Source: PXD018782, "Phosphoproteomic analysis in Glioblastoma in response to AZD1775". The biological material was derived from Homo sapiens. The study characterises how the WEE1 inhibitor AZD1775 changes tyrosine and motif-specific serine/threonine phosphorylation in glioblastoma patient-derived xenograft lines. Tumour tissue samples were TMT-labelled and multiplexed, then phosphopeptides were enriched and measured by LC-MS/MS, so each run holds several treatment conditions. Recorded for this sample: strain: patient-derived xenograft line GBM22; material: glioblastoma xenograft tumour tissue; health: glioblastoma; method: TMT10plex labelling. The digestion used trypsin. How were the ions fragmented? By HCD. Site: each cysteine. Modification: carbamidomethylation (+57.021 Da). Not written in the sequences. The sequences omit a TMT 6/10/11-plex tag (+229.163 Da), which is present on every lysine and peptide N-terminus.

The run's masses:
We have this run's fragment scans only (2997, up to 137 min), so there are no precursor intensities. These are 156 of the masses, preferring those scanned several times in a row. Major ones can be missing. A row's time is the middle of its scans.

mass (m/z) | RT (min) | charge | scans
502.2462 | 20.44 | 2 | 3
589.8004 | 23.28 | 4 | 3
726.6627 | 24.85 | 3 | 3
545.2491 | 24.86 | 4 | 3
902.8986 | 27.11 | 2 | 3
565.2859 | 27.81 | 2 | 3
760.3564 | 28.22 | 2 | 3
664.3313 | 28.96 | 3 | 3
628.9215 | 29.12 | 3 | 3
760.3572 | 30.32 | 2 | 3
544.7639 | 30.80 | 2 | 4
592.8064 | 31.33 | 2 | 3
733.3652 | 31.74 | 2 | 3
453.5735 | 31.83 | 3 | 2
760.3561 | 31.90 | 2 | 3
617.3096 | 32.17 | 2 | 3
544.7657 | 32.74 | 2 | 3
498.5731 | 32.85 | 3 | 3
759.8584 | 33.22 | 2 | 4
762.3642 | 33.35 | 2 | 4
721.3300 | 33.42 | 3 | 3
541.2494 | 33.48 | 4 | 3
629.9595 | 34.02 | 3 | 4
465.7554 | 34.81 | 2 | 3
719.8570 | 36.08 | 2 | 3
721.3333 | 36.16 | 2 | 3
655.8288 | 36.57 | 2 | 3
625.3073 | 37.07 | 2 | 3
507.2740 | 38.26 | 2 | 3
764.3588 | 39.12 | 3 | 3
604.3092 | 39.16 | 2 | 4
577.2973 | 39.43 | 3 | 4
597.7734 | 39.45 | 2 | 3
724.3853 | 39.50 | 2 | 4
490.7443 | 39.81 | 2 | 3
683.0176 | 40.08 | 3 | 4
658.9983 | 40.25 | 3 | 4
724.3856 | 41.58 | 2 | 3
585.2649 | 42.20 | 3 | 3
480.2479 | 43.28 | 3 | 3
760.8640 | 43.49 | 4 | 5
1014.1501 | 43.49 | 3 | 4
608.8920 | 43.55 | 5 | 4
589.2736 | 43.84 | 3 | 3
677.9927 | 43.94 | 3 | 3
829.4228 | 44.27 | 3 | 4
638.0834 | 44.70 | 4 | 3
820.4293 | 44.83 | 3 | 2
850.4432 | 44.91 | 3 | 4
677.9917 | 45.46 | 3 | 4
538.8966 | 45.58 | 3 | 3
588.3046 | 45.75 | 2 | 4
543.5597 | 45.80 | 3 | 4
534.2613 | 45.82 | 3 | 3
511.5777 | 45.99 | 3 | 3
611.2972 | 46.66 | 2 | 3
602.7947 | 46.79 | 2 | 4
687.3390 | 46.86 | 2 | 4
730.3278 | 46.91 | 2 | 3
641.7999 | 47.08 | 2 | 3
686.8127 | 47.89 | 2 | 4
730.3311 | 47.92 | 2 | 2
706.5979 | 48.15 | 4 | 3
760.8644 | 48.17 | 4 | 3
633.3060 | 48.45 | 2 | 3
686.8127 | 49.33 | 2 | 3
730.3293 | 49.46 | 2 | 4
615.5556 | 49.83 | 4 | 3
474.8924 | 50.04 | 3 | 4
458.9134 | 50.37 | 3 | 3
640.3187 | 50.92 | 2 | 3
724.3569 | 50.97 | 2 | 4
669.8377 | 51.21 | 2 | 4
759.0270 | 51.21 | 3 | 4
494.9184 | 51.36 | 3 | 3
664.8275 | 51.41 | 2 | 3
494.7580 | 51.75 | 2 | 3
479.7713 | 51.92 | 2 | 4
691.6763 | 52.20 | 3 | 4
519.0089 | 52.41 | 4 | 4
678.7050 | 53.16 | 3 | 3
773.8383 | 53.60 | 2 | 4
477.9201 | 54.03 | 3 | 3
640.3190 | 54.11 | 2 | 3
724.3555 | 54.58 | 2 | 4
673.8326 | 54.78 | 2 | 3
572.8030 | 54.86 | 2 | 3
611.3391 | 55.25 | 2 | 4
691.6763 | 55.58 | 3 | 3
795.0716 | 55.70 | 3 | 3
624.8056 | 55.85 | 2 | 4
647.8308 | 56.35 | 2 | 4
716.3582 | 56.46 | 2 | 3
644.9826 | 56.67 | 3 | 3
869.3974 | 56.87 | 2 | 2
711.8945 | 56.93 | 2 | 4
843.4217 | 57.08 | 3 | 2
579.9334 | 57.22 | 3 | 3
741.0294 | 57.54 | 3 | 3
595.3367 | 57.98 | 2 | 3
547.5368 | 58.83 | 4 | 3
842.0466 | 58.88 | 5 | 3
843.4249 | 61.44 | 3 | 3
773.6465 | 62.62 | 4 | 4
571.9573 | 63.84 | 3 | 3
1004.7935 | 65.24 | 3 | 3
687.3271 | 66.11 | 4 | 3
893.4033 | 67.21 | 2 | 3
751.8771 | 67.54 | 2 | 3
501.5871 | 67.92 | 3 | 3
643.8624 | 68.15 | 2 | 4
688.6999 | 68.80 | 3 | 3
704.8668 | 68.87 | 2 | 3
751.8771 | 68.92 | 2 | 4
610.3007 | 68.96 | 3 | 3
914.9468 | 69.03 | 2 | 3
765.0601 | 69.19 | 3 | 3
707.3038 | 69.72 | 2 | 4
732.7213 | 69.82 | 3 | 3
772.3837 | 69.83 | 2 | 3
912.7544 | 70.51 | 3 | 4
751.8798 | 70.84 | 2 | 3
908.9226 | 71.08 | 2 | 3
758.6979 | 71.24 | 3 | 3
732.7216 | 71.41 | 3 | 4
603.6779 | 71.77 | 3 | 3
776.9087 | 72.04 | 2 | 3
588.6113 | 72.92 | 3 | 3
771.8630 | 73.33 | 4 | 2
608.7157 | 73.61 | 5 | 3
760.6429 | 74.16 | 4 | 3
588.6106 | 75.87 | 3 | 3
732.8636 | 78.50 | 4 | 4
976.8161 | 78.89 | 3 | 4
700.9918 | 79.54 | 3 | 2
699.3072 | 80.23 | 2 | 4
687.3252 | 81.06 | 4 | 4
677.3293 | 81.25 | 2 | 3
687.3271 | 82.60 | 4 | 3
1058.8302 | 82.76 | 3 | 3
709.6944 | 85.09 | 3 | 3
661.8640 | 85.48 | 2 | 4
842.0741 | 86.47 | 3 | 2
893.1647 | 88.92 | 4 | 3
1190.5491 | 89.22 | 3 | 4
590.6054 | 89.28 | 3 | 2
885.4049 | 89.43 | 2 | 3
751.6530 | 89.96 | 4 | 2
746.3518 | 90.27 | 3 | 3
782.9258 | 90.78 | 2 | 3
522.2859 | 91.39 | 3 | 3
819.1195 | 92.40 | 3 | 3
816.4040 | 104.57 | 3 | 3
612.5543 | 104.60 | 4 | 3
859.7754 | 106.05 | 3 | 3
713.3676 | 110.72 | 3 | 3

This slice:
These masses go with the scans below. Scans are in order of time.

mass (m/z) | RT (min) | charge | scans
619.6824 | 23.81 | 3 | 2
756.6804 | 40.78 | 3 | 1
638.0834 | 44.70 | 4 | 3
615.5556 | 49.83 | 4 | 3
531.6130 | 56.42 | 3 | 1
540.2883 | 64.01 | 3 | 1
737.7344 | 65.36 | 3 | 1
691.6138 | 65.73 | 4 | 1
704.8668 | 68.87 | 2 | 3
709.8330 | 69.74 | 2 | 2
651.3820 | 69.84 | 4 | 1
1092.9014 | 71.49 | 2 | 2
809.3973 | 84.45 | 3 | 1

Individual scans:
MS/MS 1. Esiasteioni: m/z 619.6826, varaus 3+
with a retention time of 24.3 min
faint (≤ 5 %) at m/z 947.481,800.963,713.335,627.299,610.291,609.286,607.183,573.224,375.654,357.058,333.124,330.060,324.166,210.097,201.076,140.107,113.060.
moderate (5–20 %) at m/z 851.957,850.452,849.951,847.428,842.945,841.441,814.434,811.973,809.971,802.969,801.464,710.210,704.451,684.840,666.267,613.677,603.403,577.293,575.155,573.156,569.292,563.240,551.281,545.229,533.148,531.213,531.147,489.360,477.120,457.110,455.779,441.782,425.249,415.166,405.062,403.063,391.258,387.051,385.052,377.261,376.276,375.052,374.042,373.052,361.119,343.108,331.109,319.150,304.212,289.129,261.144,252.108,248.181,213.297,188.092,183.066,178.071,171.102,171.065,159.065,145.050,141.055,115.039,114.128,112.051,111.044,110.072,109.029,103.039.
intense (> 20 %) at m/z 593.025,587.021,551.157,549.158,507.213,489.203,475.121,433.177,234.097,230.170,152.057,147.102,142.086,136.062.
Likeliest peptide: KGHEY(ph)TNIK
Est. probability: 0.90
Assignments: 110.072 imm H | 230.170 intact tag | 376.276 y(1) | 391.258 b(3) 2+ | 455.779 b(4) 2+ | 489.360 y(2) | 577.293 b(5) 2+ | 587.021 prec-H3PO4 3+ | 603.403 y(3) | 613.677 prec-H2O 3+ | 627.299 y(8)-NH3 2+ | 684.840 b(7) 2+ | 704.451 y(4) | 947.481 y(5)

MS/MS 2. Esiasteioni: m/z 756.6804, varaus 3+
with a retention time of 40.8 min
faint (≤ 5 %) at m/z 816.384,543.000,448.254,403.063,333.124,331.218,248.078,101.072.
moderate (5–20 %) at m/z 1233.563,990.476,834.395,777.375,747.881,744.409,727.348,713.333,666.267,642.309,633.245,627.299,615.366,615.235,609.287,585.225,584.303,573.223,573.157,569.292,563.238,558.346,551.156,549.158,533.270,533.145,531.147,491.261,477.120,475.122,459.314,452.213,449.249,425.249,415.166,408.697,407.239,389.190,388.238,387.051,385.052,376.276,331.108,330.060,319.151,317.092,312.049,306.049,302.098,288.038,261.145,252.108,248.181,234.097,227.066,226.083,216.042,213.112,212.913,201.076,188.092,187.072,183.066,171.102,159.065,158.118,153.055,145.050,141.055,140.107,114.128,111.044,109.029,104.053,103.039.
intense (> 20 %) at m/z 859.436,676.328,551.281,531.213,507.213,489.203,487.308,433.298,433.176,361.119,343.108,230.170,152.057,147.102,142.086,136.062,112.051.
Likeliest peptide: TGVAGEDMQDNSGTY(ph)GK
Est. probability: 0.99
Assignments: 101.072 imm Q | 104.053 imm M | 216.042 imm Y(ph) | 230.170 intact tag | 331.218 b(1) | 376.276 y(1) | 388.238 b(2) | 389.190 y(4) 2+ | 408.697 y(5)-H2O 2+ | 433.298 y(2) | 452.213 y(6)-H2O 2+ | 459.314 a(3) | 487.308 b(3) | 558.346 b(4) | 615.366 b(5) | 676.328 y(3) | 744.409 b(6) | 777.375 y(4) | 816.384 y(5)-H2O | 834.395 y(5) | 859.436 b(7) | 990.476 b(8) | 1233.563 b(10)

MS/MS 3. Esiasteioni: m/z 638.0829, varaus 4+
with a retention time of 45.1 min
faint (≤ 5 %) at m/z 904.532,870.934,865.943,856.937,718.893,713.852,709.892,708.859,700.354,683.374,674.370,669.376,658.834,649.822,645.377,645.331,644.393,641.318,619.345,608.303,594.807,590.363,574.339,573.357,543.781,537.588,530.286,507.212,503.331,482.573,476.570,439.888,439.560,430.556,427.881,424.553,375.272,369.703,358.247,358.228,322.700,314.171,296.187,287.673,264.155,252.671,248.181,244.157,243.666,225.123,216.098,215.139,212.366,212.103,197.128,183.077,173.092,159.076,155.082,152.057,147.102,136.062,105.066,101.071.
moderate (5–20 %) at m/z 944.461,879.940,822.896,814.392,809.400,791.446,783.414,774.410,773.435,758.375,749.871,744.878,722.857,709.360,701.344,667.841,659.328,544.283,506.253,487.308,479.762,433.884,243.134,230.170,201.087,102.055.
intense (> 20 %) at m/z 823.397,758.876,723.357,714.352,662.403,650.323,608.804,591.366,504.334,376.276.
Likeliest peptide: QKY(ph)EETQAELEASQK
Est. probability: 0.99
Assignments: 101.071 imm Q | 102.055 imm E | 159.076 int(AS) | 173.092 int(AE-CO) | 183.077 int(AE-H2O) | 201.087 int(AE) | 215.139 int(EL-CO) | 216.098 int(SQ) | 225.123 int(EL-H2O) | 230.170 intact tag | 243.134 int(EL) | 244.157 y(2)-NH3 2+ | 252.671 y(2) 2+ | 287.673 y(3)-NH3 2+ | 296.187 y(3) 2+ | 314.171 int(AEL) | 322.700 y(4)-H2O 2+ | 358.228 b(1) | 358.247 b(2) 2+ | 376.276 y(1) | 479.762 b(3) 2+ | 487.308 y(2)-NH3 | 504.334 y(2) | 544.283 b(4) 2+ | 573.357 y(3)-H2O | 574.339 y(3)-NH3 | 591.366 y(3) | 608.804 b(5) 2+ | 644.393 y(4)-H2O | 645.377 y(4)-NH3 | 650.323 b(6)-H2O 2+ | 659.328 b(6) 2+ | 662.403 y(4) | 714.352 b(7)-H2O 2+ | 723.357 b(7) 2+ | 749.871 b(8)-H2O 2+ | 758.876 b(8) 2+ | 773.435 y(5)-H2O | 791.446 y(5) | 814.392 b(9)-H2O 2+ | 823.397 b(9) 2+ | 870.934 b(10)-H2O 2+ | 879.940 b(10) 2+ | 904.532 y(6) | 944.461 b(11) 2+

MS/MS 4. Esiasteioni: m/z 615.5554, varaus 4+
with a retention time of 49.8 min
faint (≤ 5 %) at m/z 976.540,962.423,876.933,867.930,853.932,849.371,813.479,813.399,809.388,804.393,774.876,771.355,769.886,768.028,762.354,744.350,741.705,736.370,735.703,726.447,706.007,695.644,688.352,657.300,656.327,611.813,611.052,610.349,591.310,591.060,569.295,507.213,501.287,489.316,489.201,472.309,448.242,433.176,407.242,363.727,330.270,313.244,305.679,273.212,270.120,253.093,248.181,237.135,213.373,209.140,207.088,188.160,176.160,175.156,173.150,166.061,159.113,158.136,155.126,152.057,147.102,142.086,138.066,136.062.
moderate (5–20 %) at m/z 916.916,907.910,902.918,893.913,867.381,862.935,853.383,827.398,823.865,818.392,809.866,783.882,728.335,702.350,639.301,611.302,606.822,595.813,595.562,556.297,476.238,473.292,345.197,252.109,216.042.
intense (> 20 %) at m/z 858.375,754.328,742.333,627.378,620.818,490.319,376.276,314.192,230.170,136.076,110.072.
Likeliest peptide: DMYDKEY(ph)YSVHNK
Est. probability: 0.90
Alternatives: DMYDKEYY(ph)SVHNK, 0.10
The doubt is over which residue is modified.
Assignments (best match): 110.072 imm H | 136.076 imm Y | 209.140 int(VH-CO) | 216.042 imm Y(ph) | 230.170 intact tag | 237.135 int(VH) | 252.109 int(HN) | 305.679 y(3)-NH3 2+ | 314.192 y(3) 2+ | 345.197 b(1) | 363.727 y(4) 2+ | 376.276 y(1) | 407.242 y(5) 2+ | 448.242 a(2) | 472.309 y(2)-H2O | 473.292 y(2)-NH3 | 476.238 b(2) | 490.319 y(2) | 556.297 b(5) 2+ | 569.295 y(9) 3+ | 591.060 prec-H3PO4 4+ | 591.310 prec-H3PO4 4+ isotope | 610.349 y(3)-NH3 | 611.052 prec-H2O 4+ | 611.302 prec-NH3 4+ | 611.813 b(6)-H2O 2+ | 620.818 b(6) 2+ | 627.378 y(3) | 639.301 b(3) | 657.300 b(11) 3+ | 726.447 y(4) | 742.333 b(7) 2+ | 754.328 b(4) | 813.479 y(5) | 823.865 b(8) 2+ | 858.375 b(9)-H2O 2+ | 867.381 b(9) 2+ | 907.910 b(10)-H2O 2+ | 916.916 b(10) 2+ | 976.540 y(6)

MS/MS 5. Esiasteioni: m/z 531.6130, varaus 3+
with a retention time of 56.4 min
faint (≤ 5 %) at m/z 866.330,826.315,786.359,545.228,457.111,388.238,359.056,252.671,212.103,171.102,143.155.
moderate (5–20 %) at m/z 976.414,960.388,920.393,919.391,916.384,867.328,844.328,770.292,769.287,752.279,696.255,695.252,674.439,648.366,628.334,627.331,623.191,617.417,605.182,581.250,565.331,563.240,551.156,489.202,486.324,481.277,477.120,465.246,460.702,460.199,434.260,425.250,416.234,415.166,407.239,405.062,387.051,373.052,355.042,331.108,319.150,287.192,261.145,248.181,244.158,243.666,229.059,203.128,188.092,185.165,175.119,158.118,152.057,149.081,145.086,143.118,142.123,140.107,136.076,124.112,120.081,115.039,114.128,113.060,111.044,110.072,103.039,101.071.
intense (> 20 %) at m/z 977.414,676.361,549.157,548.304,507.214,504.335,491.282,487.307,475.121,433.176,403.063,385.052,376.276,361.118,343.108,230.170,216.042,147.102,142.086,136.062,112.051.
Likeliest peptide: GFGGQY(ph)GIQK
Est. probability: 0.99
Assignments: 101.071 imm Q | 120.081 imm F | 136.076 imm Y | 216.042 imm Y(ph) | 230.170 intact tag | 244.158 y(2)-NH3 2+ | 252.671 y(2) 2+ | 287.192 b(1) | 376.276 y(1) | 434.260 b(2) | 486.324 y(2)-H2O | 487.307 y(2)-NH3 | 491.282 b(3) | 504.335 y(2) | 548.304 b(4) | 617.417 y(3) | 648.366 a(5) | 674.439 y(4) | 676.361 b(5) | 919.391 b(6) | 976.414 b(7)

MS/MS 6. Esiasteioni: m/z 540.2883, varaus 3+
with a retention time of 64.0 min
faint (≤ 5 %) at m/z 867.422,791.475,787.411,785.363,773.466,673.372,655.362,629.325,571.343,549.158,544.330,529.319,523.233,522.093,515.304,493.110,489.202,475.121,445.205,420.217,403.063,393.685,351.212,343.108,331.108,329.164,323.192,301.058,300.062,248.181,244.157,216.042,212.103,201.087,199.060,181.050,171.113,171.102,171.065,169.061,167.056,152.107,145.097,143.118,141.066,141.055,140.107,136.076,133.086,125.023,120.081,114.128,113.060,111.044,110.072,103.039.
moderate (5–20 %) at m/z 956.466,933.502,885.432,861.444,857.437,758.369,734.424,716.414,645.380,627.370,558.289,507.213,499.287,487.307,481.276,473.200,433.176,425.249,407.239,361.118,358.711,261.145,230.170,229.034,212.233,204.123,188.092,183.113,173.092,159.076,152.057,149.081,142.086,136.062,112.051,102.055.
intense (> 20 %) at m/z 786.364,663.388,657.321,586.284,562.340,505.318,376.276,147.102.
Likeliest peptide: Y(ph)LAEVATGEK
Est. probability: 0.99
Assignments: 102.055 imm E | 136.076 imm Y | 141.066 int(TG-H2O) | 143.118 int(VA-CO) | 145.097 int(AT-CO) | 159.076 int(TG) | 171.113 int(VA) | 173.092 int(AT) | 201.087 int(AE) | 216.042 imm Y(ph) | 230.170 intact tag | 244.157 y(2)-H2O 2+ | 323.192 y(4)-H2O 2+ | 358.711 y(5)-H2O 2+ | 376.276 y(1) | 445.205 a(1) | 473.200 b(1) | 487.307 y(2)-H2O | 505.318 y(2) | 544.330 y(3)-H2O | 558.289 a(2) | 562.340 y(3) | 586.284 b(2) | 629.325 a(3) | 645.380 y(4)-H2O | 657.321 b(3) | 663.388 y(4) | 716.414 y(5)-H2O | 734.424 y(5) | 758.369 a(4) | 786.364 b(4) | 857.437 a(5) | 867.422 b(5)-H2O | 885.432 b(5) | 956.466 b(6)

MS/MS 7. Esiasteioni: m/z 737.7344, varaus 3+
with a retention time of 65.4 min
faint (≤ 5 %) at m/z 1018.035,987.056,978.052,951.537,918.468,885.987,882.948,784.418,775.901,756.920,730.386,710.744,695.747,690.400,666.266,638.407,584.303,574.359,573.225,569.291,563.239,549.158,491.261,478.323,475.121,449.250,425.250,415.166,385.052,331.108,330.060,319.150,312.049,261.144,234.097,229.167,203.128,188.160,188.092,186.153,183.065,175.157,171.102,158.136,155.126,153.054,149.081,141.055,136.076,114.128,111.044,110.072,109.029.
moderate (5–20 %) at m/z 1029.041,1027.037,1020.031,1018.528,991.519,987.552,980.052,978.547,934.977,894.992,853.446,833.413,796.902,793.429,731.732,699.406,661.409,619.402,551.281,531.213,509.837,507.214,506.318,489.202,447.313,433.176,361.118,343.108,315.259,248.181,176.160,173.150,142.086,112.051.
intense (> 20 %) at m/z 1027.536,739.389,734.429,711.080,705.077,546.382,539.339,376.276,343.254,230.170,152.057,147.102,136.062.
Likeliest peptide: LYIDSY(ph)EKDVAK
Est. probability: 0.85
Alternatives: LYIDS(ph)YEKDVAK, 0.10
The doubt is over which residue is modified.
Assignments (best match): 136.076 imm Y | 230.170 intact tag | 315.259 a(1) | 343.254 b(1) | 376.276 y(1) | 447.313 y(2) | 478.323 a(2) | 506.318 b(2) | 509.837 y(5) 2+ | 546.382 y(3) | 574.359 y(6) 2+ | 619.402 b(3) | 661.409 y(4) | 705.077 prec-H3PO4 3+ | 730.386 y(8)-H2O 2+ | 731.732 prec-H2O 3+ | 734.429 b(4) | 739.389 y(8) 2+ | 775.901 b(8) 2+ | 796.902 y(9) 2+ | 833.413 b(9) 2+ | 853.446 y(10) 2+ | 882.948 b(10) 2+ | 918.468 b(11) 2+ | 934.977 y(11) 2+

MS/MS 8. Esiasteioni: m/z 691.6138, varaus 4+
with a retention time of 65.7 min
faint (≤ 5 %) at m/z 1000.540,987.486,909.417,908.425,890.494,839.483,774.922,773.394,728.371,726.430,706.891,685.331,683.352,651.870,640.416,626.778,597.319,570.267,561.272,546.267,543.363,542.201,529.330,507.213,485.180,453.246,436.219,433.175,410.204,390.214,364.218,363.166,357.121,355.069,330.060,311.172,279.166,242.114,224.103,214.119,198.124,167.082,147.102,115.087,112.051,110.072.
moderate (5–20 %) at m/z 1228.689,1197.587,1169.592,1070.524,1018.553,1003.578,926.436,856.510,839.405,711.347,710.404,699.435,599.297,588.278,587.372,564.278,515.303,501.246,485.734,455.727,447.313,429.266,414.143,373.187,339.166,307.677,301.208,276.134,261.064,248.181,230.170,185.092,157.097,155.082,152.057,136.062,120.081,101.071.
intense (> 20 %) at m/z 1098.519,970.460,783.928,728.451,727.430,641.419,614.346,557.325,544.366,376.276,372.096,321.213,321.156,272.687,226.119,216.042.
Likeliest peptide: AQQGLY(ph)QVPGPSPQFQSPPAK
Est. probability: 0.99
Assignments: 101.071 imm Q | 120.081 imm F | 155.082 int(PG) | 157.097 int(PS-CO) | 167.082 int(PS-H2O) | 185.092 int(PS) | 198.124 int(PQ-CO) | 216.042 imm Y(ph) | 224.103 int(GPS-H2O) | 226.119 int(PQ) | 230.170 intact tag | 242.114 int(GPS) | 272.687 y(3) 2+ | 276.134 int(QF) | 301.208 b(1) | 321.213 y(4) 2+ | 339.166 int(PGPS) | 357.121 int(LY(ph)) | 363.166 int(FQS) | 372.096 int(Y(ph)Q) | 373.187 int(PQF) | 376.276 y(1) | 410.204 int(PSPQ) | 414.143 int(GLY(ph)) | 429.266 b(2) | 436.219 int(PGPSP) | 447.313 y(2) | 485.180 int(LY(ph)Q) | 501.246 int(PQFQ) | 529.330 a(3) | 542.201 int(QGLY(ph)) | 544.366 y(3) | 557.325 b(3) | 564.278 int(PGPSPQ) | 588.278 int(PQFQS) | 597.319 b(4)-NH3 | 614.346 b(4) | 641.419 y(4) | 685.331 int(PSPQFQ) | 699.435 a(5) | 706.891 y(11) 2+ | 710.404 b(5)-NH3 | 727.430 b(5) | 728.451 y(5) | 774.922 y(13)-H2O 2+ | 783.928 y(13) 2+ | 839.483 y(6)-NH3 | 856.510 y(6) | 970.460 b(6) | 1003.578 y(7) | 1070.524 a(7) | 1098.519 b(7) | 1169.592 a(8) | 1197.587 b(8) | 1228.689 y(9)

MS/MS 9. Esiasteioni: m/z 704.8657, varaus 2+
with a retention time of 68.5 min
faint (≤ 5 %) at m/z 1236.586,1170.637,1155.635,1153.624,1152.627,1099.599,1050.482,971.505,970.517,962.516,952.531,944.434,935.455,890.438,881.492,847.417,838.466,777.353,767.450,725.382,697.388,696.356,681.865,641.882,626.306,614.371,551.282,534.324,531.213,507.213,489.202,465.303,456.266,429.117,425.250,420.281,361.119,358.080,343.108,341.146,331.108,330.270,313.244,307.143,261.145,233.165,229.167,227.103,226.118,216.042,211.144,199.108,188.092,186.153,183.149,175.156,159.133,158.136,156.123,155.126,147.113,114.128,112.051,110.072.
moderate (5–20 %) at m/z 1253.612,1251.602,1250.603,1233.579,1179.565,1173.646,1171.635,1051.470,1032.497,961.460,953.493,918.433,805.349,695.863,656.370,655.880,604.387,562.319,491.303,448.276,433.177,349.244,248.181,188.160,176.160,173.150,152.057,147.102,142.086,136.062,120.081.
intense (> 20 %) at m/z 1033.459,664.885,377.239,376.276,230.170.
Likeliest peptide: FANY(ph)IDK
Est. probability: 0.99
Assignments: 120.081 imm F | 216.042 imm Y(ph) | 230.170 intact tag | 349.244 a(1) | 376.276 y(1) | 377.239 b(1) | 420.281 a(2) | 429.117 int(ANY(ph)) | 448.276 b(2) | 491.303 y(2) | 534.324 a(3) | 562.319 b(3) | 604.387 y(3) | 655.880 prec-H3PO4 2+ | 695.863 prec-H2O 2+ | 696.356 prec-NH3 2+ | 777.353 a(4) | 805.349 b(4) | 847.417 y(4) | 890.438 a(5) | 918.433 b(5) | 944.434 y(5)-NH3 | 961.460 y(5) | 1032.497 y(6) | 1033.459 b(6)

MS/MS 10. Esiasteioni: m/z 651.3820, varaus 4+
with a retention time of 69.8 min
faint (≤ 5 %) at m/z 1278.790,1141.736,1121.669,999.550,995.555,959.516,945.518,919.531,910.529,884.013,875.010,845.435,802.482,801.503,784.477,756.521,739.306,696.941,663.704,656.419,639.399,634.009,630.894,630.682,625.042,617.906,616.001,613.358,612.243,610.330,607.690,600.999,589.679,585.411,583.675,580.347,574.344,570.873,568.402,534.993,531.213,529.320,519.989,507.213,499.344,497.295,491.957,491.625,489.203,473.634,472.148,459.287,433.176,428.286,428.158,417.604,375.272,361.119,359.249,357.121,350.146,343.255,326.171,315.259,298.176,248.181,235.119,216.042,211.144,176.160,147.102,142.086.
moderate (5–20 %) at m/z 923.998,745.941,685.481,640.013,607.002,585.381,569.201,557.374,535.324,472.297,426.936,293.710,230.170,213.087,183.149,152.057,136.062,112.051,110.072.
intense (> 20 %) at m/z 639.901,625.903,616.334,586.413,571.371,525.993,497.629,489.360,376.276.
Likeliest peptide: IEIAQKHPDIY(ph)AVPIK
Est. probability: 0.99
Assignments: 110.072 imm H | 183.149 int(PI-CO) | 211.144 int(PI) | 213.087 int(PD) | 216.042 imm Y(ph) | 230.170 intact tag | 235.119 int(HP) | 293.710 y(3) 2+ | 315.259 a(1) | 326.171 int(PDI) | 343.255 b(1) | 350.146 int(HPD) | 357.121 int(IY(ph)) | 359.249 y(1)-NH3 | 376.276 y(1) | 426.936 b(7) 3+ | 428.158 int(IY(ph)A) | 459.287 b(8) 3+ | 472.148 int(DIY(ph)) | 472.297 b(2) | 489.360 y(2) | 497.629 b(9) 3+ | 535.324 b(10) 3+ | 568.402 y(3)-H2O | 569.201 int(PDIY(ph)) | 571.371 b(6) 2+ | 585.381 b(3) | 586.413 y(3) | 616.334 b(11) 3+ | 630.894 b(7)-H2O 2+ | 639.901 b(7) 2+ | 640.013 b(12) 3+ | 656.419 b(4) | 685.481 y(4) | 739.306 int(PDIY(ph)AV) | 745.941 b(9) 2+ | 756.521 y(5) | 784.477 b(5) | 802.482 b(10) 2+ | 923.998 b(11) 2+ | 959.516 b(12) 2+ | 999.550 y(6) | 1141.736 b(6) | 1278.790 b(7)

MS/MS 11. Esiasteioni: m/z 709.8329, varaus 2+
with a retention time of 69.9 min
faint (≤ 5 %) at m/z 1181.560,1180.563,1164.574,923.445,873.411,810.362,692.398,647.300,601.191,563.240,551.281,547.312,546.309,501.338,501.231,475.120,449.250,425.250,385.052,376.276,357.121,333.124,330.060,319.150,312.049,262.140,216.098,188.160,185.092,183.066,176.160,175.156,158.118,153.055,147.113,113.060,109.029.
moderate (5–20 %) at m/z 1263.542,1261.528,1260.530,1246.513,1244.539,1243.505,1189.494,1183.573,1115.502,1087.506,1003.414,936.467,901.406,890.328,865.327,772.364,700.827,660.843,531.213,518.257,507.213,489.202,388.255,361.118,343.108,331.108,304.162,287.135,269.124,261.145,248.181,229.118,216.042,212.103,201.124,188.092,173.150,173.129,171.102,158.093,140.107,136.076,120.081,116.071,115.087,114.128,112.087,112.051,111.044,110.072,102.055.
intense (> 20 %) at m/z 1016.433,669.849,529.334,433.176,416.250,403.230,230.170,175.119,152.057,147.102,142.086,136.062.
Likeliest peptide: WIY(ph)EDVER
Est. probability: 0.99
Assignments: 102.055 imm E | 112.087 imm R-NH3 | 136.076 imm Y | 158.093 y(1)-NH3 | 175.119 y(1) | 216.042 imm Y(ph) | 230.170 intact tag | 287.135 y(2)-NH3 | 304.162 y(2) | 388.255 a(1) | 403.230 y(3) | 416.250 b(1) | 501.231 y(4)-NH3 | 501.338 a(2) | 518.257 y(4) | 529.334 b(2) | 601.191 int(IY(ph)ED) | 647.300 y(5) | 660.843 prec-H3PO4 2+ | 700.827 prec-H2O 2+ | 772.364 b(3) | 873.411 a(4) | 890.328 y(6) | 901.406 b(4) | 1003.414 y(7) | 1016.433 b(5) | 1087.506 a(6) | 1115.502 b(6) | 1244.539 b(7)

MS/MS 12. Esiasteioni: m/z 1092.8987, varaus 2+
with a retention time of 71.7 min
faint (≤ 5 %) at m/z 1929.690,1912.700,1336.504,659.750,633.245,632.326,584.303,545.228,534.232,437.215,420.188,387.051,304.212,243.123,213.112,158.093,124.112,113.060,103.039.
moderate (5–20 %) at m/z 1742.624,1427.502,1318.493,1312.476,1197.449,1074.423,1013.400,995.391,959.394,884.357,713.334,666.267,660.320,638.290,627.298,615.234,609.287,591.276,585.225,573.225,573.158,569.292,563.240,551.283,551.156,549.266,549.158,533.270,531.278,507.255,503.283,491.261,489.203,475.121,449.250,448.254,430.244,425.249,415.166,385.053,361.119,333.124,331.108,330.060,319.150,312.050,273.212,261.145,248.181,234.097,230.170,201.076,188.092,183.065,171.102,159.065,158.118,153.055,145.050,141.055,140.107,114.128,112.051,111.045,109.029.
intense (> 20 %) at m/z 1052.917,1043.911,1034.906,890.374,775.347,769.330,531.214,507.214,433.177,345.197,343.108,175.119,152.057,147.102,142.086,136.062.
Likeliest peptide: DWEDDS(ph)DEDMSNFDR
Est. probability: 0.99
Assignments: 158.093 y(1)-NH3 | 175.119 y(1) | 230.170 intact tag | 333.124 int(MSN) | 345.197 b(1) | 420.188 y(3)-NH3 | 437.215 y(3) | 503.283 a(2) | 531.278 b(2) | 534.232 y(4)-NH3 | 632.326 a(3) | 638.290 y(5) | 660.320 b(3) | 769.330 y(6) | 775.347 b(4) | 884.357 y(7) | 890.374 b(5) | 959.394 b(6)-H3PO4 | 995.391 y(8)-H2O | 1013.400 y(8) | 1043.911 prec-H3PO4 2+ | 1074.423 b(7)-H3PO4 | 1197.449 y(10)-H3PO4 | 1312.476 y(11)-H3PO4 | 1318.493 b(9)-H3PO4 | 1427.502 y(12)-H3PO4 | 1742.624 y(14)-H3PO4 | 1912.700 b(14)-H3PO4

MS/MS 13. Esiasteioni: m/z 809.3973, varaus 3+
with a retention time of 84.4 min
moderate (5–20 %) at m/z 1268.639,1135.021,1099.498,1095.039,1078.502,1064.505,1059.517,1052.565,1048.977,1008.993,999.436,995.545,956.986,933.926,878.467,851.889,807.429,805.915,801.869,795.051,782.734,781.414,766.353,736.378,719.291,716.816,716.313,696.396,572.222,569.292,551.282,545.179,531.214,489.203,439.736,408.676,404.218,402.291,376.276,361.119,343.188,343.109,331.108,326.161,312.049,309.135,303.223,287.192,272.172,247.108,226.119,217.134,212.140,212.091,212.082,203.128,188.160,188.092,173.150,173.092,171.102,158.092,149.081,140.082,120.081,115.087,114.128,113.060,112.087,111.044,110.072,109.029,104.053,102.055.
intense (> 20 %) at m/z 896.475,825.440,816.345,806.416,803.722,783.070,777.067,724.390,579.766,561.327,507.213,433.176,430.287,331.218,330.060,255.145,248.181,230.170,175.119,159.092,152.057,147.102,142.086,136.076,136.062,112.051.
Likeliest peptide: TVMYTAVGSEWRPFGY(ph)PR
Est. probability: 0.99
Assignments: 102.055 imm E | 104.053 imm M | 112.087 imm R-NH3 | 120.081 imm F | 136.076 imm Y | 158.092 y(1)-NH3 | 159.092 imm W | 175.119 y(1) | 230.170 intact tag | 255.145 y(2)-NH3 | 272.172 y(2) | 303.223 a(1) | 331.218 b(1) | 402.291 a(2) | 408.676 y(6) 2+ | 430.287 b(2) | 545.179 int(PFGY(ph)) | 561.327 b(3) | 572.222 y(4) | 579.766 y(8) 2+ | 696.396 a(4) | 716.313 y(11) 2+ | 716.816 y(11) 2+ isotope | 719.291 y(5) | 724.390 b(4) | 803.722 prec-NH3 3+ | 805.915 b(12) 2+ | 806.416 b(12) 2+ isotope | 807.429 b(5)-H2O | 816.345 y(6) | 825.440 b(5) | 851.889 y(14) 2+ | 878.467 b(6)-H2O | 896.475 b(6) | 995.545 b(7) | 1052.565 b(8) | 1268.639 b(10)

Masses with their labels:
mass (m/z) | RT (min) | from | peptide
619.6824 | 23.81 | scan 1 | KGHEY(ph)TNIK
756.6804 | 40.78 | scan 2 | TGVAGEDMQDNSGTY(ph)GK
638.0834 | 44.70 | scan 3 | QKY(ph)EETQAELEASQK
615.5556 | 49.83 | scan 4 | DMYDKEY(ph)YSVHNK (site uncertain)
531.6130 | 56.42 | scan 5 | GFGGQY(ph)GIQK
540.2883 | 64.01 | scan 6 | Y(ph)LAEVATGEK
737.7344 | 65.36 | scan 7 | LYIDSY(ph)EKDVAK (site uncertain)
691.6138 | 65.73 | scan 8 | AQQGLY(ph)QVPGPSPQFQSPPAK
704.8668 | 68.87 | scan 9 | FANY(ph)IDK
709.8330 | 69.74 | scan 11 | WIY(ph)EDVER
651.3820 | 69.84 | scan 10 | IEIAQKHPDIY(ph)AVPIK
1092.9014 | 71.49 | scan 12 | DWEDDS(ph)DEDMSNFDR
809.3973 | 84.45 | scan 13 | TVMYTAVGSEWRPFGY(ph)PR